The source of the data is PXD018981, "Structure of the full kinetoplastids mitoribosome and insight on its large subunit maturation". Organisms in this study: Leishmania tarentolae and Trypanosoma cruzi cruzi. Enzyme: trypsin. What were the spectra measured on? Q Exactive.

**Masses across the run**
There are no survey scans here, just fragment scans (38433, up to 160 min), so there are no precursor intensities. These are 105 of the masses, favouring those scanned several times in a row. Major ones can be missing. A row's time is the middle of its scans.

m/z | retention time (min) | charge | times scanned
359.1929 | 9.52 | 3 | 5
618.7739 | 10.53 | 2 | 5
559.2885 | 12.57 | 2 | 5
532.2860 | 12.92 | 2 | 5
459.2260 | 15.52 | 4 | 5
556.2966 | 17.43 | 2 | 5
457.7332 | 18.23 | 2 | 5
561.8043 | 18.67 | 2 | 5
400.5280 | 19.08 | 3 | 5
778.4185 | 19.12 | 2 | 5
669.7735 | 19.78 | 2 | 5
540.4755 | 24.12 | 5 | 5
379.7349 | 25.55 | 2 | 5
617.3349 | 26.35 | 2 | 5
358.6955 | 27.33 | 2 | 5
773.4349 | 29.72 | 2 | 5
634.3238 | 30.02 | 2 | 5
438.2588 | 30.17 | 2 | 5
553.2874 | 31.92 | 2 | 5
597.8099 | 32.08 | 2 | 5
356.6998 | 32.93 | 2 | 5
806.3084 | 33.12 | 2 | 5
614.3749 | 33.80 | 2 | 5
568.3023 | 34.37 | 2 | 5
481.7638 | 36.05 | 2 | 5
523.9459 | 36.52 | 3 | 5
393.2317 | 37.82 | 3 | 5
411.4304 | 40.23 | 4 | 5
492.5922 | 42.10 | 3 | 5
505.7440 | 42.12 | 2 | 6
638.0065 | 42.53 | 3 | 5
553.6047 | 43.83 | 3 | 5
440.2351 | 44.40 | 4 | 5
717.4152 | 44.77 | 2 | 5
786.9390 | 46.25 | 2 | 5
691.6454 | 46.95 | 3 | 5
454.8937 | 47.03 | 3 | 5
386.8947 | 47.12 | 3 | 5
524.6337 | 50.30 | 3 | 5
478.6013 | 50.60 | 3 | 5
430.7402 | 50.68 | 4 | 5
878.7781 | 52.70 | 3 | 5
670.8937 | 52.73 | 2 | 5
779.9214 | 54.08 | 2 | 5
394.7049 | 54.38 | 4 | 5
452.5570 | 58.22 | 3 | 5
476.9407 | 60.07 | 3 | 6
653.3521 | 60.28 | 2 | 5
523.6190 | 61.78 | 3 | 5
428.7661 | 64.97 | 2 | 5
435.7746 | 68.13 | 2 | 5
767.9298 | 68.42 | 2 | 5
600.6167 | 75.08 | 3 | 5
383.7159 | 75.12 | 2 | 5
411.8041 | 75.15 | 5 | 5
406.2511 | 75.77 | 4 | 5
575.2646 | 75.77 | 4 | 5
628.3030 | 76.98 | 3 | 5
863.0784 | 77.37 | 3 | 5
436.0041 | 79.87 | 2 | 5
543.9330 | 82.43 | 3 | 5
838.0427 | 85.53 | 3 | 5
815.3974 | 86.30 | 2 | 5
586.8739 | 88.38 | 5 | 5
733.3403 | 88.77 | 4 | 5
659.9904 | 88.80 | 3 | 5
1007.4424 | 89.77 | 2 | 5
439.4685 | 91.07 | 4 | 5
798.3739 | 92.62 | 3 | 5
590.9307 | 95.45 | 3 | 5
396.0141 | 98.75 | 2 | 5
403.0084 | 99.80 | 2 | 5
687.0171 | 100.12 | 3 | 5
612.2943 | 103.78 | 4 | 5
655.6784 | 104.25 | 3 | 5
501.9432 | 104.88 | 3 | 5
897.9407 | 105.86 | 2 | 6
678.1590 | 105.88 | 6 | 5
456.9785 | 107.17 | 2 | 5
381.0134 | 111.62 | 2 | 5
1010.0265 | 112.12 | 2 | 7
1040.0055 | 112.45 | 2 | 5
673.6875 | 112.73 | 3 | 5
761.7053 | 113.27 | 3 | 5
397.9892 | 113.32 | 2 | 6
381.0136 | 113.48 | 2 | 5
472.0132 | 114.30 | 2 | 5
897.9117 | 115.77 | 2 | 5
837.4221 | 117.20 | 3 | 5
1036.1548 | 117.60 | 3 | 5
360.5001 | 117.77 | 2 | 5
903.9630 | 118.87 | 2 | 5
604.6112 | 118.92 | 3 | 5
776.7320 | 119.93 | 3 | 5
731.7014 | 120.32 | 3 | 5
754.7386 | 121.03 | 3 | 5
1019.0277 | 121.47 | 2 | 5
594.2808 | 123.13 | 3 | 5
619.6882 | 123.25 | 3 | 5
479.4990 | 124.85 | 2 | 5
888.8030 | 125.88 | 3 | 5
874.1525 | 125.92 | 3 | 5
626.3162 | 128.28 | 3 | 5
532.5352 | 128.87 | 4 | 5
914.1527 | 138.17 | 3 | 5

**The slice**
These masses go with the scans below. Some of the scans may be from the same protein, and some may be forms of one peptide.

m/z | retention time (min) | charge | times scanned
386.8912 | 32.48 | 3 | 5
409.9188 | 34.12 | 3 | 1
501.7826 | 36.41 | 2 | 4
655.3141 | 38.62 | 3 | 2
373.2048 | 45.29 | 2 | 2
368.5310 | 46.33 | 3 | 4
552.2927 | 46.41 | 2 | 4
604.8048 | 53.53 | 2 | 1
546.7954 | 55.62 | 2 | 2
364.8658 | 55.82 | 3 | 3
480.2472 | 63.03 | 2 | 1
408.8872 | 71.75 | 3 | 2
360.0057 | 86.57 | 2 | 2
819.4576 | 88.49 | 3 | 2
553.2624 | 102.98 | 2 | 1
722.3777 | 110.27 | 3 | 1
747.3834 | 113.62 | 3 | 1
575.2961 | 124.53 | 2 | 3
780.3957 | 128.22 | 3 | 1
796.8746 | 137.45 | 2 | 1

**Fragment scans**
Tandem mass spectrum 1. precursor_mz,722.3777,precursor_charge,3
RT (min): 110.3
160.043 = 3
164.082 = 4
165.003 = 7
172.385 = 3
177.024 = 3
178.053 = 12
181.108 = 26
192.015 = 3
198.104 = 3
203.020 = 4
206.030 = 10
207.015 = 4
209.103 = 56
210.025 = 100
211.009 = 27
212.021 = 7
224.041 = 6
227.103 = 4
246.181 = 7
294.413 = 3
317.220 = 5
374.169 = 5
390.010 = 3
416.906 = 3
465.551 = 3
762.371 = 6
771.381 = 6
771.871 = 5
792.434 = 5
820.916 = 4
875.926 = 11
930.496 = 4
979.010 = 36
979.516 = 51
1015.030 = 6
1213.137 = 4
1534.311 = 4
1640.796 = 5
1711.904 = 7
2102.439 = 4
Potential peptides:
  HAPFEVQQLRADMPEVAVK, probability 90%
From: Uncharacterized protein (ECC02_005548, A0A7J6Y516, Trypanosoma cruzi)
Explained peaks: 246.18 is y2, 317.22 is y3, 792.43 is y14++, 930.50 is y16++, 979.01 is y17++, 209.10 is b2, 762.37 is b13++, 181.11 is a2, 374.17 is int. PFE, 979.52 is y17++ 13C

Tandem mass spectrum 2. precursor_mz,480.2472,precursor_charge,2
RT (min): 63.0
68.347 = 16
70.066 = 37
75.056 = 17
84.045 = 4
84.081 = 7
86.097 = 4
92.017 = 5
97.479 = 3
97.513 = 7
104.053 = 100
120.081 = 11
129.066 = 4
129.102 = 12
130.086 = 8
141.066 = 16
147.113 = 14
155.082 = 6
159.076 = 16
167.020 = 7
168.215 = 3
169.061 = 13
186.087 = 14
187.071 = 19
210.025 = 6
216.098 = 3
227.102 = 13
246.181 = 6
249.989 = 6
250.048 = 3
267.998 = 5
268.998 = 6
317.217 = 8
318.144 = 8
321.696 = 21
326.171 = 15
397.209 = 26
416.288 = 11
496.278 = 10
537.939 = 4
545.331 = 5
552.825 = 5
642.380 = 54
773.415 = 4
Potential peptides:
  ADMPEVAVK, probability 99%
From: Uncharacterized protein (ECC02_005548, A0A7J6Y516, Trypanosoma cruzi)
Explained peaks: 147.11 is y1, 246.18 is y2, 317.22 is y3, 416.29 is y4, 545.33 is y5, 642.38 is y6, 321.70 is y6++, 773.42 is y7, 187.07 is b2, 129.10 is y1-H2O, 130.09 is y1-NH3, 169.06 is b2-H2O, 159.08 is a2, 227.10 is int. PE, 326.17 is int. PEV, 397.21 is int. PEVA, 496.28 is int. PEVAV, 70.07 is imm P, 84.05 is imm E-H2O, 84.08 is imm K-NH3, 104.05 is imm M

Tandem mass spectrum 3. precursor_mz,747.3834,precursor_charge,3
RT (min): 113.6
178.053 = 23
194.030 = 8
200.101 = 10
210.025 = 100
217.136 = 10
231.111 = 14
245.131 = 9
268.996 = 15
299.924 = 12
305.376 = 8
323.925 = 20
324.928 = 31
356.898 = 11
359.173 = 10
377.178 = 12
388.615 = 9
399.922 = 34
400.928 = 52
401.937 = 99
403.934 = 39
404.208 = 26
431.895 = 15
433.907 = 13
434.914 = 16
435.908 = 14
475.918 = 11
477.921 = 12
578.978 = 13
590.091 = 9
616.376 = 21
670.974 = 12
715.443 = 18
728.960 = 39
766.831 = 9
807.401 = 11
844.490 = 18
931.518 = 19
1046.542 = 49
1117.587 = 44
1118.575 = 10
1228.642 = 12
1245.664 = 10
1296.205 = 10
Potential peptides: none found

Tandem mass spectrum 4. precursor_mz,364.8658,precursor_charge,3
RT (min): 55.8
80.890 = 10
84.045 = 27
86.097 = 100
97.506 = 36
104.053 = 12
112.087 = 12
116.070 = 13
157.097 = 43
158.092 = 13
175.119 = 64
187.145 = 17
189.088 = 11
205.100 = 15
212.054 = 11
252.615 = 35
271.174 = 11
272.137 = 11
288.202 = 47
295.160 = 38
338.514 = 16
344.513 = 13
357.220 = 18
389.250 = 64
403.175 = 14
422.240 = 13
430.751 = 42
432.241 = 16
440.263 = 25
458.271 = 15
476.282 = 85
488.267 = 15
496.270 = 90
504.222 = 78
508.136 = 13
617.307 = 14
Potential peptides:
  TMRDISTLR, probability 99%
From: Uncharacterized protein (ECC02_005548, A0A7J6Y516, Trypanosoma cruzi)
Explained peaks: 175.12 is y1, 288.20 is y2, 389.25 is y3, 476.28 is y4, 430.75 is y7++, 496.27 is y8++, 504.22 is b4, 252.62 is b4++, 617.31 is b5, 158.09 is y1-NH3, 271.17 is y2-NH3, 458.27 is y4-H2O, 422.24 is y7-NH3++, 205.10 is a2, 189.09 is int. ST, 272.14 is int. RD, 403.18 is int. MRD, 86.10 is imm L/I, 104.05 is imm M, 112.09 is imm R-NH3

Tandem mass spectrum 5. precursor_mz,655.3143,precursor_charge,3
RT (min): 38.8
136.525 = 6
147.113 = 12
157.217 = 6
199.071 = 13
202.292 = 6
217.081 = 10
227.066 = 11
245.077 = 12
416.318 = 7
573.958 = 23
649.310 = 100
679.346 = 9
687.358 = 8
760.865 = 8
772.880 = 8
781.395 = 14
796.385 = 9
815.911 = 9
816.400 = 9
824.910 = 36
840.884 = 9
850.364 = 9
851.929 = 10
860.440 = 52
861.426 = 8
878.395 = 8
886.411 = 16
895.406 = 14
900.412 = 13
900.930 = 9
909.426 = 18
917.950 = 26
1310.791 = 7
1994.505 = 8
Potential peptides:
  EDASGMNNERRGQGLTTK, probability 90%
From: Uncharacterized protein (C3747_313g18, A0A2V2V8G6, Trypanosoma cruzi)
Explained peaks: 147.11 is y1, 687.36 is y12++, 781.40 is y14++, 824.91 is y15++, 860.44 is y16++, 573.96 is y16+++, 917.95 is y17++, 245.08 is b2, 909.43 is b17++, 772.88 is y14-NH3++, 815.91 is y15-H2O++, 816.40 is y15-NH3++, 851.93 is y16-NH3++, 227.07 is b2-H2O, 850.36 is b16-NH3++, 900.41 is b17-H2O++, 217.08 is a2, 649.31 is p-H2O+++

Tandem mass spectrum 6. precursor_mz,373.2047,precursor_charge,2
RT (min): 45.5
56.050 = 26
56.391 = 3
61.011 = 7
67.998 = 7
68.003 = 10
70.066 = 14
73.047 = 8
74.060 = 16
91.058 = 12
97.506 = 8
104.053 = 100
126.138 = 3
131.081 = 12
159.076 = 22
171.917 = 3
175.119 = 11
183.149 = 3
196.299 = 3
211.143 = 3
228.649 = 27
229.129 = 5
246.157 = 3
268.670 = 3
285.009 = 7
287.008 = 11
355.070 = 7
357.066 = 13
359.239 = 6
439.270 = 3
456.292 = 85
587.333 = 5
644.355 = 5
Potential peptides:
  TGMPLAR, probability 99%
From: Uncharacterized protein (C3747_313g18, A0A2V2V8G6, Trypanosoma cruzi)
Explained peaks: 175.12 is y1, 246.16 is y2, 359.24 is y3, 456.29 is y4, 228.65 is y4++, 587.33 is y5, 644.36 is y6, 159.08 is b2, 229.13 is y2-NH3, 439.27 is y4-NH3, 74.06 is a1, 131.08 is a2, 183.15 is int. PL-CO, 211.14 is int. PL, 70.07 is imm P, 104.05 is imm M

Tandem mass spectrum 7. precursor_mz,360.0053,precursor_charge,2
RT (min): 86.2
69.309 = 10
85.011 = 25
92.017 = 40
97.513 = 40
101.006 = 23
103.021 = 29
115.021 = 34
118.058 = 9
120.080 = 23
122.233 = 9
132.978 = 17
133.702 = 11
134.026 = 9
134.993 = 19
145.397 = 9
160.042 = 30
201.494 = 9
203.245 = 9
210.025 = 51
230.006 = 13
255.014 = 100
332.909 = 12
Potential peptides: not identified

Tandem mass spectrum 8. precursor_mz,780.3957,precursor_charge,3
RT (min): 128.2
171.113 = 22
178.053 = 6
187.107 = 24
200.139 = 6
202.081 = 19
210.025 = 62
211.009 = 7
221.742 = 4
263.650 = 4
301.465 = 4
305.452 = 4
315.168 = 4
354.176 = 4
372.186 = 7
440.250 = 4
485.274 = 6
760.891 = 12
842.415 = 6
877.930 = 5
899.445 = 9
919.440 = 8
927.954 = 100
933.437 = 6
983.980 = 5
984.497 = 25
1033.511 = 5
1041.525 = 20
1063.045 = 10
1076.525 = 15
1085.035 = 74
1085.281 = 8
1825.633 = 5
Potential peptides:
  AVSNIGNYNTRWQTRFPFPA, probability 90%
From: Uncharacterized protein (C3747_313g18, A0A2V2V8G6, Trypanosoma cruzi)
Explained peaks: 187.11 is y2, 760.89 is y12++, 842.42 is y13++, 899.45 is y14++, 927.95 is y15++, 984.50 is y16++, 1041.53 is y17++, 1085.04 is y18++, 171.11 is b2, 372.19 is b4, 485.27 is b5, 933.44 is b9, 919.44 is y15-NH3++, 1076.53 is y18-NH3++, 354.18 is b4-H2O, 202.08 is int. SN, 315.17 is int. SNI

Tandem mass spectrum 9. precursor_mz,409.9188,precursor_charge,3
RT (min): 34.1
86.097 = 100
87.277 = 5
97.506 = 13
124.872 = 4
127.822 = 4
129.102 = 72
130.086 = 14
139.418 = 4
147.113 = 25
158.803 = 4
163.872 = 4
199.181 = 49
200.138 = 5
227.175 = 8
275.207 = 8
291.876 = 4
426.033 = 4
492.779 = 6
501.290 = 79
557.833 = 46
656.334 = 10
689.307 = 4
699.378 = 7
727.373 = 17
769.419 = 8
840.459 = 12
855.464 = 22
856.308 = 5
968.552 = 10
Potential peptides:
  ILQREEAKLK, probability 98%
From: Uncharacterized protein (LtaPh_0907900, A0A640K9M7, Leishmania tarentolae)
Explained peaks: 147.11 is y1, 501.29 is y8++, 557.83 is y9++, 227.18 is b2, 769.42 is b6, 840.46 is b7, 968.55 is b8, 129.10 is y1-H2O, 130.09 is y1-NH3, 492.78 is y8-NH3++, 199.18 is a2, 200.14 is int. AK, 86.10 is imm L/I

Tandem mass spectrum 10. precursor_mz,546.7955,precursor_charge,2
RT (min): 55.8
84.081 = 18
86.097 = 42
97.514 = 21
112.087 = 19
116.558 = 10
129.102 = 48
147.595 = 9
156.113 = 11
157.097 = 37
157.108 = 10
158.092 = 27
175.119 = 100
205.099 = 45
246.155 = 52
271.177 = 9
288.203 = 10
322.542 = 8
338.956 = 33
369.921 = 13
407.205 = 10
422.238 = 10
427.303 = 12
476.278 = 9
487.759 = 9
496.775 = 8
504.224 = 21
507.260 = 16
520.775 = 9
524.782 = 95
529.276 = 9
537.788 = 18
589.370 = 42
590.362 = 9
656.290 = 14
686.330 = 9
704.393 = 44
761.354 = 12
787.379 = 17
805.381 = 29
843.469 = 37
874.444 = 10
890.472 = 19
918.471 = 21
The same neutral mass as scan 4, in a different charge state and at about the same time. The peaks in common include scan 4's b4, y1, y2 and y4.
Potential peptides:
  TMRDISTLR, probability 99%
From: Uncharacterized protein (ECC02_005548, A0A7J6Y516, Trypanosoma cruzi)
Explained peaks: 175.12 is y1, 288.20 is y2, 476.28 is y4, 589.37 is y5, 704.39 is y6, 504.22 is b4, 805.38 is b7, 918.47 is b8, 157.11 is y1-H2O, 158.09 is y1-NH3, 271.18 is y2-NH3, 843.47 is y7-NH3, 422.24 is y7-NH3++, 487.76 is y8-NH3++, 686.33 is b6-H2O, 787.38 is b7-H2O, 205.10 is a2, 890.47 is a8, 537.79 is p-H2O++, 86.10 is imm L/I, 112.09 is imm R-NH3

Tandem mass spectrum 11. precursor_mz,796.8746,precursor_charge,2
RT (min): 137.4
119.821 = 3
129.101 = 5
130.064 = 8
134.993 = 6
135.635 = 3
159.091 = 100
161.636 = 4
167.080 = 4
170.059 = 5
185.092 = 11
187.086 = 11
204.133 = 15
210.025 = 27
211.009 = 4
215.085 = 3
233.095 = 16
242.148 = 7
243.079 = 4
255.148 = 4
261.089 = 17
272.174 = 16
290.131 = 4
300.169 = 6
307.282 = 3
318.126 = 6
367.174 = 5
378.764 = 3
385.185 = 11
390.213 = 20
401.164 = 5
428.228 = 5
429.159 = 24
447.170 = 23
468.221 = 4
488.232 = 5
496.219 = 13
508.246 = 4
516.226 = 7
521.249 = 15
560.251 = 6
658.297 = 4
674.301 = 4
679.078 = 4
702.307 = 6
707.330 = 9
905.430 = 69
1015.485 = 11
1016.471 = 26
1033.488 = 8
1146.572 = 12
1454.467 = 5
Potential peptides:
  EMWLQPTWMWGK, probability 99%
From: Uncharacterized protein (C3747_313g18, A0A2V2V8G6, Trypanosoma cruzi)
Explained peaks: 204.13 is y2, 390.21 is y3, 521.25 is y4, 707.33 is y5, 905.43 is y7, 1033.49 is y8, 1146.57 is y9, 261.09 is b2, 447.17 is b3, 560.25 is b4, 129.10 is y1-H2O, 1015.49 is y8-H2O, 508.25 is y8-H2O++, 243.08 is b2-H2O, 429.16 is b3-H2O, 233.10 is a2, 242.15 is int. LQ, 272.17 is int. WL-CO, 290.13 is int. MW-CO, 300.17 is int. WL, 318.13 is int. MW, 367.17 is int. PTW-H2O, 385.19 is int. PTW, 428.23 is int. WLQ, 516.23 is int. PTWM, 702.31 is int. PTWMW, 159.09 is imm W

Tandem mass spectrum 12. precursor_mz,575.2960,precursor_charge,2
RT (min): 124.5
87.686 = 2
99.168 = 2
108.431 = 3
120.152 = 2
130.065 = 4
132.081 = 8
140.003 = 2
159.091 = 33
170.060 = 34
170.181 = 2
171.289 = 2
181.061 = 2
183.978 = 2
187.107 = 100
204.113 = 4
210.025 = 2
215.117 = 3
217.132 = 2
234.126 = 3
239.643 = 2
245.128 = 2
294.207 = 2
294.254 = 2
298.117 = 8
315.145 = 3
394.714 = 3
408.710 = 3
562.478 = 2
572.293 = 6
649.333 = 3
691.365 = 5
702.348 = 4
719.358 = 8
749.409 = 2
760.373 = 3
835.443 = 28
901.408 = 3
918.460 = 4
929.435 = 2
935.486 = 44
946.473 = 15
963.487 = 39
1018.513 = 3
Potential peptides:
  WQTRFPFPA, probability 99%
From: Uncharacterized protein (C3747_313g18, A0A2V2V8G6, Trypanosoma cruzi)
Explained peaks: 187.11 is y2, 835.44 is y7, 315.15 is b2, 572.29 is b4, 719.36 is b5, 408.71 is b6++, 963.49 is b7, 298.12 is b2-NH3, 691.37 is a5, 935.49 is a7, 217.13 is int. FP-CO, 245.13 is int. FP, 159.09 is imm W

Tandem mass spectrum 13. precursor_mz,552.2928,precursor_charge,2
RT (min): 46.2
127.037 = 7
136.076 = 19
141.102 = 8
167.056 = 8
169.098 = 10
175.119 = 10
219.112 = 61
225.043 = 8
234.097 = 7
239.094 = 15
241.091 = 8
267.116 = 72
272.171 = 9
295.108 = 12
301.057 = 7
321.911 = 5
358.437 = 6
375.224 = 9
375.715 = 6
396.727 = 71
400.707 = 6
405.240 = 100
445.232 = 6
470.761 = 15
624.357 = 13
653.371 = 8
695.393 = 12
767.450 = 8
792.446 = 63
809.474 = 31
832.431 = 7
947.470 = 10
Potential peptides:
  YMPAVRNPR, probability 95%
From: Uncharacterized protein (C3747_313g18, A0A2V2V8G6, Trypanosoma cruzi)
Explained peaks: 175.12 is y1, 272.17 is y2, 809.47 is y7, 405.24 is y7++, 470.76 is y8++, 295.11 is b2, 624.36 is y5-NH3, 695.39 is y6-NH3, 792.45 is y7-NH3, 396.73 is y7-NH3++, 267.12 is a2, 141.10 is int. PA-CO, 169.10 is int. PA, 136.08 is imm Y

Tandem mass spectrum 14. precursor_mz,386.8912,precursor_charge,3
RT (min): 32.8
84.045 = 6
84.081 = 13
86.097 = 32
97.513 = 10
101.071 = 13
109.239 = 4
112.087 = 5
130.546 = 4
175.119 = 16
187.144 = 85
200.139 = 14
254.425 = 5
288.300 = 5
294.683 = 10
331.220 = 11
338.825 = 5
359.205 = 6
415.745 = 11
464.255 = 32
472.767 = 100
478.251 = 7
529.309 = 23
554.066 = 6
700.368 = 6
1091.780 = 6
Potential peptides:
  TLNIEKERR, probability 99%
From: Uncharacterized protein (C3747_313g18, A0A2V2V8G6, Trypanosoma cruzi)
Explained peaks: 175.12 is y1, 331.22 is y2, 294.68 is y4++, 359.21 is y5++, 415.75 is y6++, 472.77 is y7++, 529.31 is y8++, 700.37 is y5-NH3, 464.26 is y7-NH3++, 187.14 is a2, 84.05 is imm E-H2O, 84.08 is imm K-NH3, 86.10 is imm L/I, 112.09 is imm R-NH3

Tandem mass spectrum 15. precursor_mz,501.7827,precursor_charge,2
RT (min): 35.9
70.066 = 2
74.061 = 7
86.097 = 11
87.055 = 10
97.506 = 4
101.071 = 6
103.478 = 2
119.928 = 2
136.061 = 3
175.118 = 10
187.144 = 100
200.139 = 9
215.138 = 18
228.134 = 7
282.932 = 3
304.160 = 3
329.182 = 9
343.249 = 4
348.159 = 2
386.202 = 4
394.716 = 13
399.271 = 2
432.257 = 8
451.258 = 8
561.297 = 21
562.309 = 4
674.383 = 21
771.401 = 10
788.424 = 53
Relative to scan 14, the neutral mass is about 156.10 Da lighter. Shared peaks include scan 14's y1. Moved by the same mass, divided by the ion's charge: scan 14's y7++ to 394.72 (y6++ here), y8++ to 451.26 (y7++ here).
Potential peptides:
  TLNIEKER, probability 99%
From: Uncharacterized protein (C3747_313g18, A0A2V2V8G6, Trypanosoma cruzi)
Explained peaks: 175.12 is y1, 304.16 is y2, 432.26 is y3, 561.30 is y4, 674.38 is y5, 788.42 is y6, 394.72 is y6++, 451.26 is y7++, 215.14 is b2, 329.18 is b3, 771.40 is y6-NH3, 386.20 is y6-NH3++, 74.06 is a1, 187.14 is a2, 200.14 is int. LN-CO, 228.13 is int. LN, 86.10 is imm L/I, 87.06 is imm N

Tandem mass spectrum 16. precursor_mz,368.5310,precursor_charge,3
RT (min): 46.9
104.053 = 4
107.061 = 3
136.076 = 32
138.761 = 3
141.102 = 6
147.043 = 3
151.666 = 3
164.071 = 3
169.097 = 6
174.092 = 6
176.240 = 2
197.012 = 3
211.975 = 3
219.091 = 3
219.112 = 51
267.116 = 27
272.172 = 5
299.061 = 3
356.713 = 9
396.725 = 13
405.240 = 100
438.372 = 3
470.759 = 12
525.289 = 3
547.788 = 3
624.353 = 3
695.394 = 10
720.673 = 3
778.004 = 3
Same neutral mass as scan 13, at another charge. Recurring here: scan 13's y2, y7++ and y8++.
Potential peptides:
  YMPAVRNPR, probability 99%
From: Uncharacterized protein (C3747_313g18, A0A2V2V8G6, Trypanosoma cruzi)
Explained peaks: 272.17 is y2, 356.71 is y6++, 405.24 is y7++, 470.76 is y8++, 525.29 is y4-NH3, 624.35 is y5-NH3, 695.39 is y6-NH3, 396.73 is y7-NH3++, 267.12 is a2, 141.10 is int. PA-CO, 169.10 is int. PA, 104.05 is imm M, 136.08 is imm Y

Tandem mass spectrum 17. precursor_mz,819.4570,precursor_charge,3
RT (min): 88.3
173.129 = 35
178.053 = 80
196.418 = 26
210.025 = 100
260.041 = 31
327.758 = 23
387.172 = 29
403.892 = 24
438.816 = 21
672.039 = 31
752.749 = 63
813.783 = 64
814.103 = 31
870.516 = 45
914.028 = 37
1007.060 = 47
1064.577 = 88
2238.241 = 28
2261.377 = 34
Potential peptides: none found

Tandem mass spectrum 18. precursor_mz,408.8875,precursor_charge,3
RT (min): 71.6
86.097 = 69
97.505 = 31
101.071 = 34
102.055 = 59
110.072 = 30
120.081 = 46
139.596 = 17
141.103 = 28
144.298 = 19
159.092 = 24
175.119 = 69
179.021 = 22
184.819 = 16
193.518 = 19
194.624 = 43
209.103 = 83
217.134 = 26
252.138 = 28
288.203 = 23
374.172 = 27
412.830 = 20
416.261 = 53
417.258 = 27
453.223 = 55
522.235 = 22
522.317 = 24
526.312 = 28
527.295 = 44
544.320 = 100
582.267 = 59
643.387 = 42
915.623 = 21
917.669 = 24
Potential peptides:
  HAPFEVQQLR, probability 99%
From: Uncharacterized protein (ECC02_005548, A0A7J6Y516, Trypanosoma cruzi)
Explained peaks: 175.12 is y1, 288.20 is y2, 416.26 is y3, 544.32 is y4, 643.39 is y5, 209.10 is b2, 453.22 is b4, 582.27 is b5, 526.31 is y4-H2O, 527.30 is y4-NH3, 374.17 is int. PFE, 86.10 is imm L/I, 101.07 is imm Q, 102.06 is imm E, 110.07 is imm H, 120.08 is imm F

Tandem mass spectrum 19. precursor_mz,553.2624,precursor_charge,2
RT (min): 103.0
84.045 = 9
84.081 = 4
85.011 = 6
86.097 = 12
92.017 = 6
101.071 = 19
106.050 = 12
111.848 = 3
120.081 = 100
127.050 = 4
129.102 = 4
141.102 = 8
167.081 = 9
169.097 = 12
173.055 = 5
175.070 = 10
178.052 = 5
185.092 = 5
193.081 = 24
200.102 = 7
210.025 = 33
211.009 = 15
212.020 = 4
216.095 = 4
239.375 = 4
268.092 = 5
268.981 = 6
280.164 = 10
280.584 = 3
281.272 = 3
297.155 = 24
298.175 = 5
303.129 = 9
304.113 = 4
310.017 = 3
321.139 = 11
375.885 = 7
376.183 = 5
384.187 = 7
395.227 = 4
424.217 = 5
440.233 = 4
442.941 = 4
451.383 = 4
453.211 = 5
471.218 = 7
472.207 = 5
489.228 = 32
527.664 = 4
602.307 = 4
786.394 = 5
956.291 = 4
Potential peptides:
  GDFPSLPAQSS, probability 99%
From: Uncharacterized protein (ECC02_005548, A0A7J6Y516, Trypanosoma cruzi)
Explained peaks: 106.05 is y1, 193.08 is y2, 321.14 is y3, 489.23 is y5, 602.31 is y6, 786.39 is y8, 173.06 is b2, 175.07 is y2-H2O, 303.13 is y3-H2O, 304.11 is y3-NH3, 471.22 is y5-H2O, 472.21 is y5-NH3, 141.10 is int. PA-CO, 167.08 is int. PS-H2O, 169.10 is int. PA, 185.09 is int. PS, 200.10 is int. AQ, 216.10 is int. QS, 280.16 is int. PSL-H2O, 297.16 is int. PAQ, 298.18 is int. PSL, 384.19 is int. PAQS, 395.23 is int. PSLP, 84.05 is imm Q-NH3, 86.10 is imm L/I, 101.07 is imm Q, 120.08 is imm F

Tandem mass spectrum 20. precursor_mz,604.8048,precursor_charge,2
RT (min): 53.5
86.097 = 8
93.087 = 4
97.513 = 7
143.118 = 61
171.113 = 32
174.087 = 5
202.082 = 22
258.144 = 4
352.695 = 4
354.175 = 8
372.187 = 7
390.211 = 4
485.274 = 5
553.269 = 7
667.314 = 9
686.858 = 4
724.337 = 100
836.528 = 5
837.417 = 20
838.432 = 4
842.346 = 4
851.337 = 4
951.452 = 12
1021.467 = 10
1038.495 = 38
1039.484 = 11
Relative to scan 8, the neutral mass is about 1130.57 Da lighter. Shared peaks include scan 8's b2, b4 and b5.
Potential peptides:
  AVSNIGNYNTR, probability 99%
From: Uncharacterized protein (C3747_313g18, A0A2V2V8G6, Trypanosoma cruzi)
Explained peaks: 390.21 is y3, 553.27 is y4, 667.31 is y5, 724.34 is y6, 837.42 is y7, 951.45 is y8, 1038.50 is y9, 171.11 is b2, 258.14 is b3, 372.19 is b4, 485.27 is b5, 1021.47 is y9-NH3, 354.18 is b4-H2O, 143.12 is a2, 174.09 is int. SN-CO, 202.08 is int. SN, 86.10 is imm L/I

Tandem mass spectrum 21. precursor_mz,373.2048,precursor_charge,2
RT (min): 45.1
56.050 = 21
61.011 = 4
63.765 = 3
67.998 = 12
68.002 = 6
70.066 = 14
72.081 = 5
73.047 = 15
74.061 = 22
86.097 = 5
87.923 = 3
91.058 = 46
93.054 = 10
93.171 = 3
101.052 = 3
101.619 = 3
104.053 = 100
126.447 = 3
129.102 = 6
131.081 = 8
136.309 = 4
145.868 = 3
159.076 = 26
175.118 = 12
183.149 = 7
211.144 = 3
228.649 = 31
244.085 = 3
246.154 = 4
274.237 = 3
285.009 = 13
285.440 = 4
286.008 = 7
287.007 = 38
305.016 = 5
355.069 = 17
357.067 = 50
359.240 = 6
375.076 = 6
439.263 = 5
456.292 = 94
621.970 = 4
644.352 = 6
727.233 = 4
Same precursor as scan 6 and at about the same time. The peaks in common include that scan's b2, y1, y2, y3, y4, y4++ and y6.
Potential peptides:
  TGMPLAR, probability 99%
From: Uncharacterized protein (C3747_313g18, A0A2V2V8G6, Trypanosoma cruzi)
Explained peaks: 175.12 is y1, 246.15 is y2, 359.24 is y3, 456.29 is y4, 228.65 is y4++, 644.35 is y6, 159.08 is b2, 439.26 is y4-NH3, 74.06 is a1, 131.08 is a2, 183.15 is int. PL-CO, 211.14 is int. PL, 70.07 is imm P, 86.10 is imm L/I, 104.05 is imm M

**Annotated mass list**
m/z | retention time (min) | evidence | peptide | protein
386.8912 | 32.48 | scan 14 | TLNIEKERR | Uncharacterized protein (A0A2V2V8G6)
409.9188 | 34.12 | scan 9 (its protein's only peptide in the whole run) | ILQREEAKLK | Uncharacterized protein (A0A640K9M7) (rests on one peptide)
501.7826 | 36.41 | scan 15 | TLNIEKER | Uncharacterized protein (A0A2V2V8G6)
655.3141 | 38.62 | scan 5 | EDASGMNNERRGQGLTTK | Uncharacterized protein (A0A2V2V8G6)
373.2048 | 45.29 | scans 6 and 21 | TGMPLAR | Uncharacterized protein (A0A2V2V8G6)
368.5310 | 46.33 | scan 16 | YMPAVRNPR | Uncharacterized protein (A0A2V2V8G6)
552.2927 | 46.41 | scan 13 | YMPAVRNPR | Uncharacterized protein (A0A2V2V8G6)
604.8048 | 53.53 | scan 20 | AVSNIGNYNTR | Uncharacterized protein (A0A2V2V8G6)
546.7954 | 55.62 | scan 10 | TMRDISTLR | Uncharacterized protein (A0A7J6Y516)
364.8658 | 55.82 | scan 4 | TMRDISTLR | Uncharacterized protein (A0A7J6Y516)
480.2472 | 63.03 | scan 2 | ADMPEVAVK | Uncharacterized protein (A0A7J6Y516)
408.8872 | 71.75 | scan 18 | HAPFEVQQLR | Uncharacterized protein (A0A7J6Y516)
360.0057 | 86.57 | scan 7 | unknown | -
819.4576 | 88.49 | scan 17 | unknown | -
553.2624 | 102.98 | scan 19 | GDFPSLPAQSS | Uncharacterized protein (A0A7J6Y516)
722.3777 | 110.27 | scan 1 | HAPFEVQQLRADMPEVAVK | Uncharacterized protein (A0A7J6Y516)
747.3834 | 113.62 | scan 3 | unknown | -
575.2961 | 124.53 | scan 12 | WQTRFPFPA | Uncharacterized protein (A0A2V2V8G6)
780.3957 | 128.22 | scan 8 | AVSNIGNYNTRWQTRFPFPA | Uncharacterized protein (A0A2V2V8G6)
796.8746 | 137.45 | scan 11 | EMWLQPTWMWGK | Uncharacterized protein (A0A2V2V8G6)

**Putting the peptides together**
- Scans 1, 2, 4, 10, 18 and 19: 5 peptides of Uncharacterized protein (ECC02_005548, A0A7J6Y516, Trypanosoma cruzi). These scans cover residues 241-259, 263-271 and 308-318 of its 318 residues.
- Scans 5, 6, 8, 11, 12, 13, 14, 15, 16, 20 and 21: 9 peptides of Uncharacterized protein (C3747_313g18, A0A2V2V8G6, Trypanosoma cruzi). These scans cover residues 98-109, 118-160 and 165-184 of its 184 residues.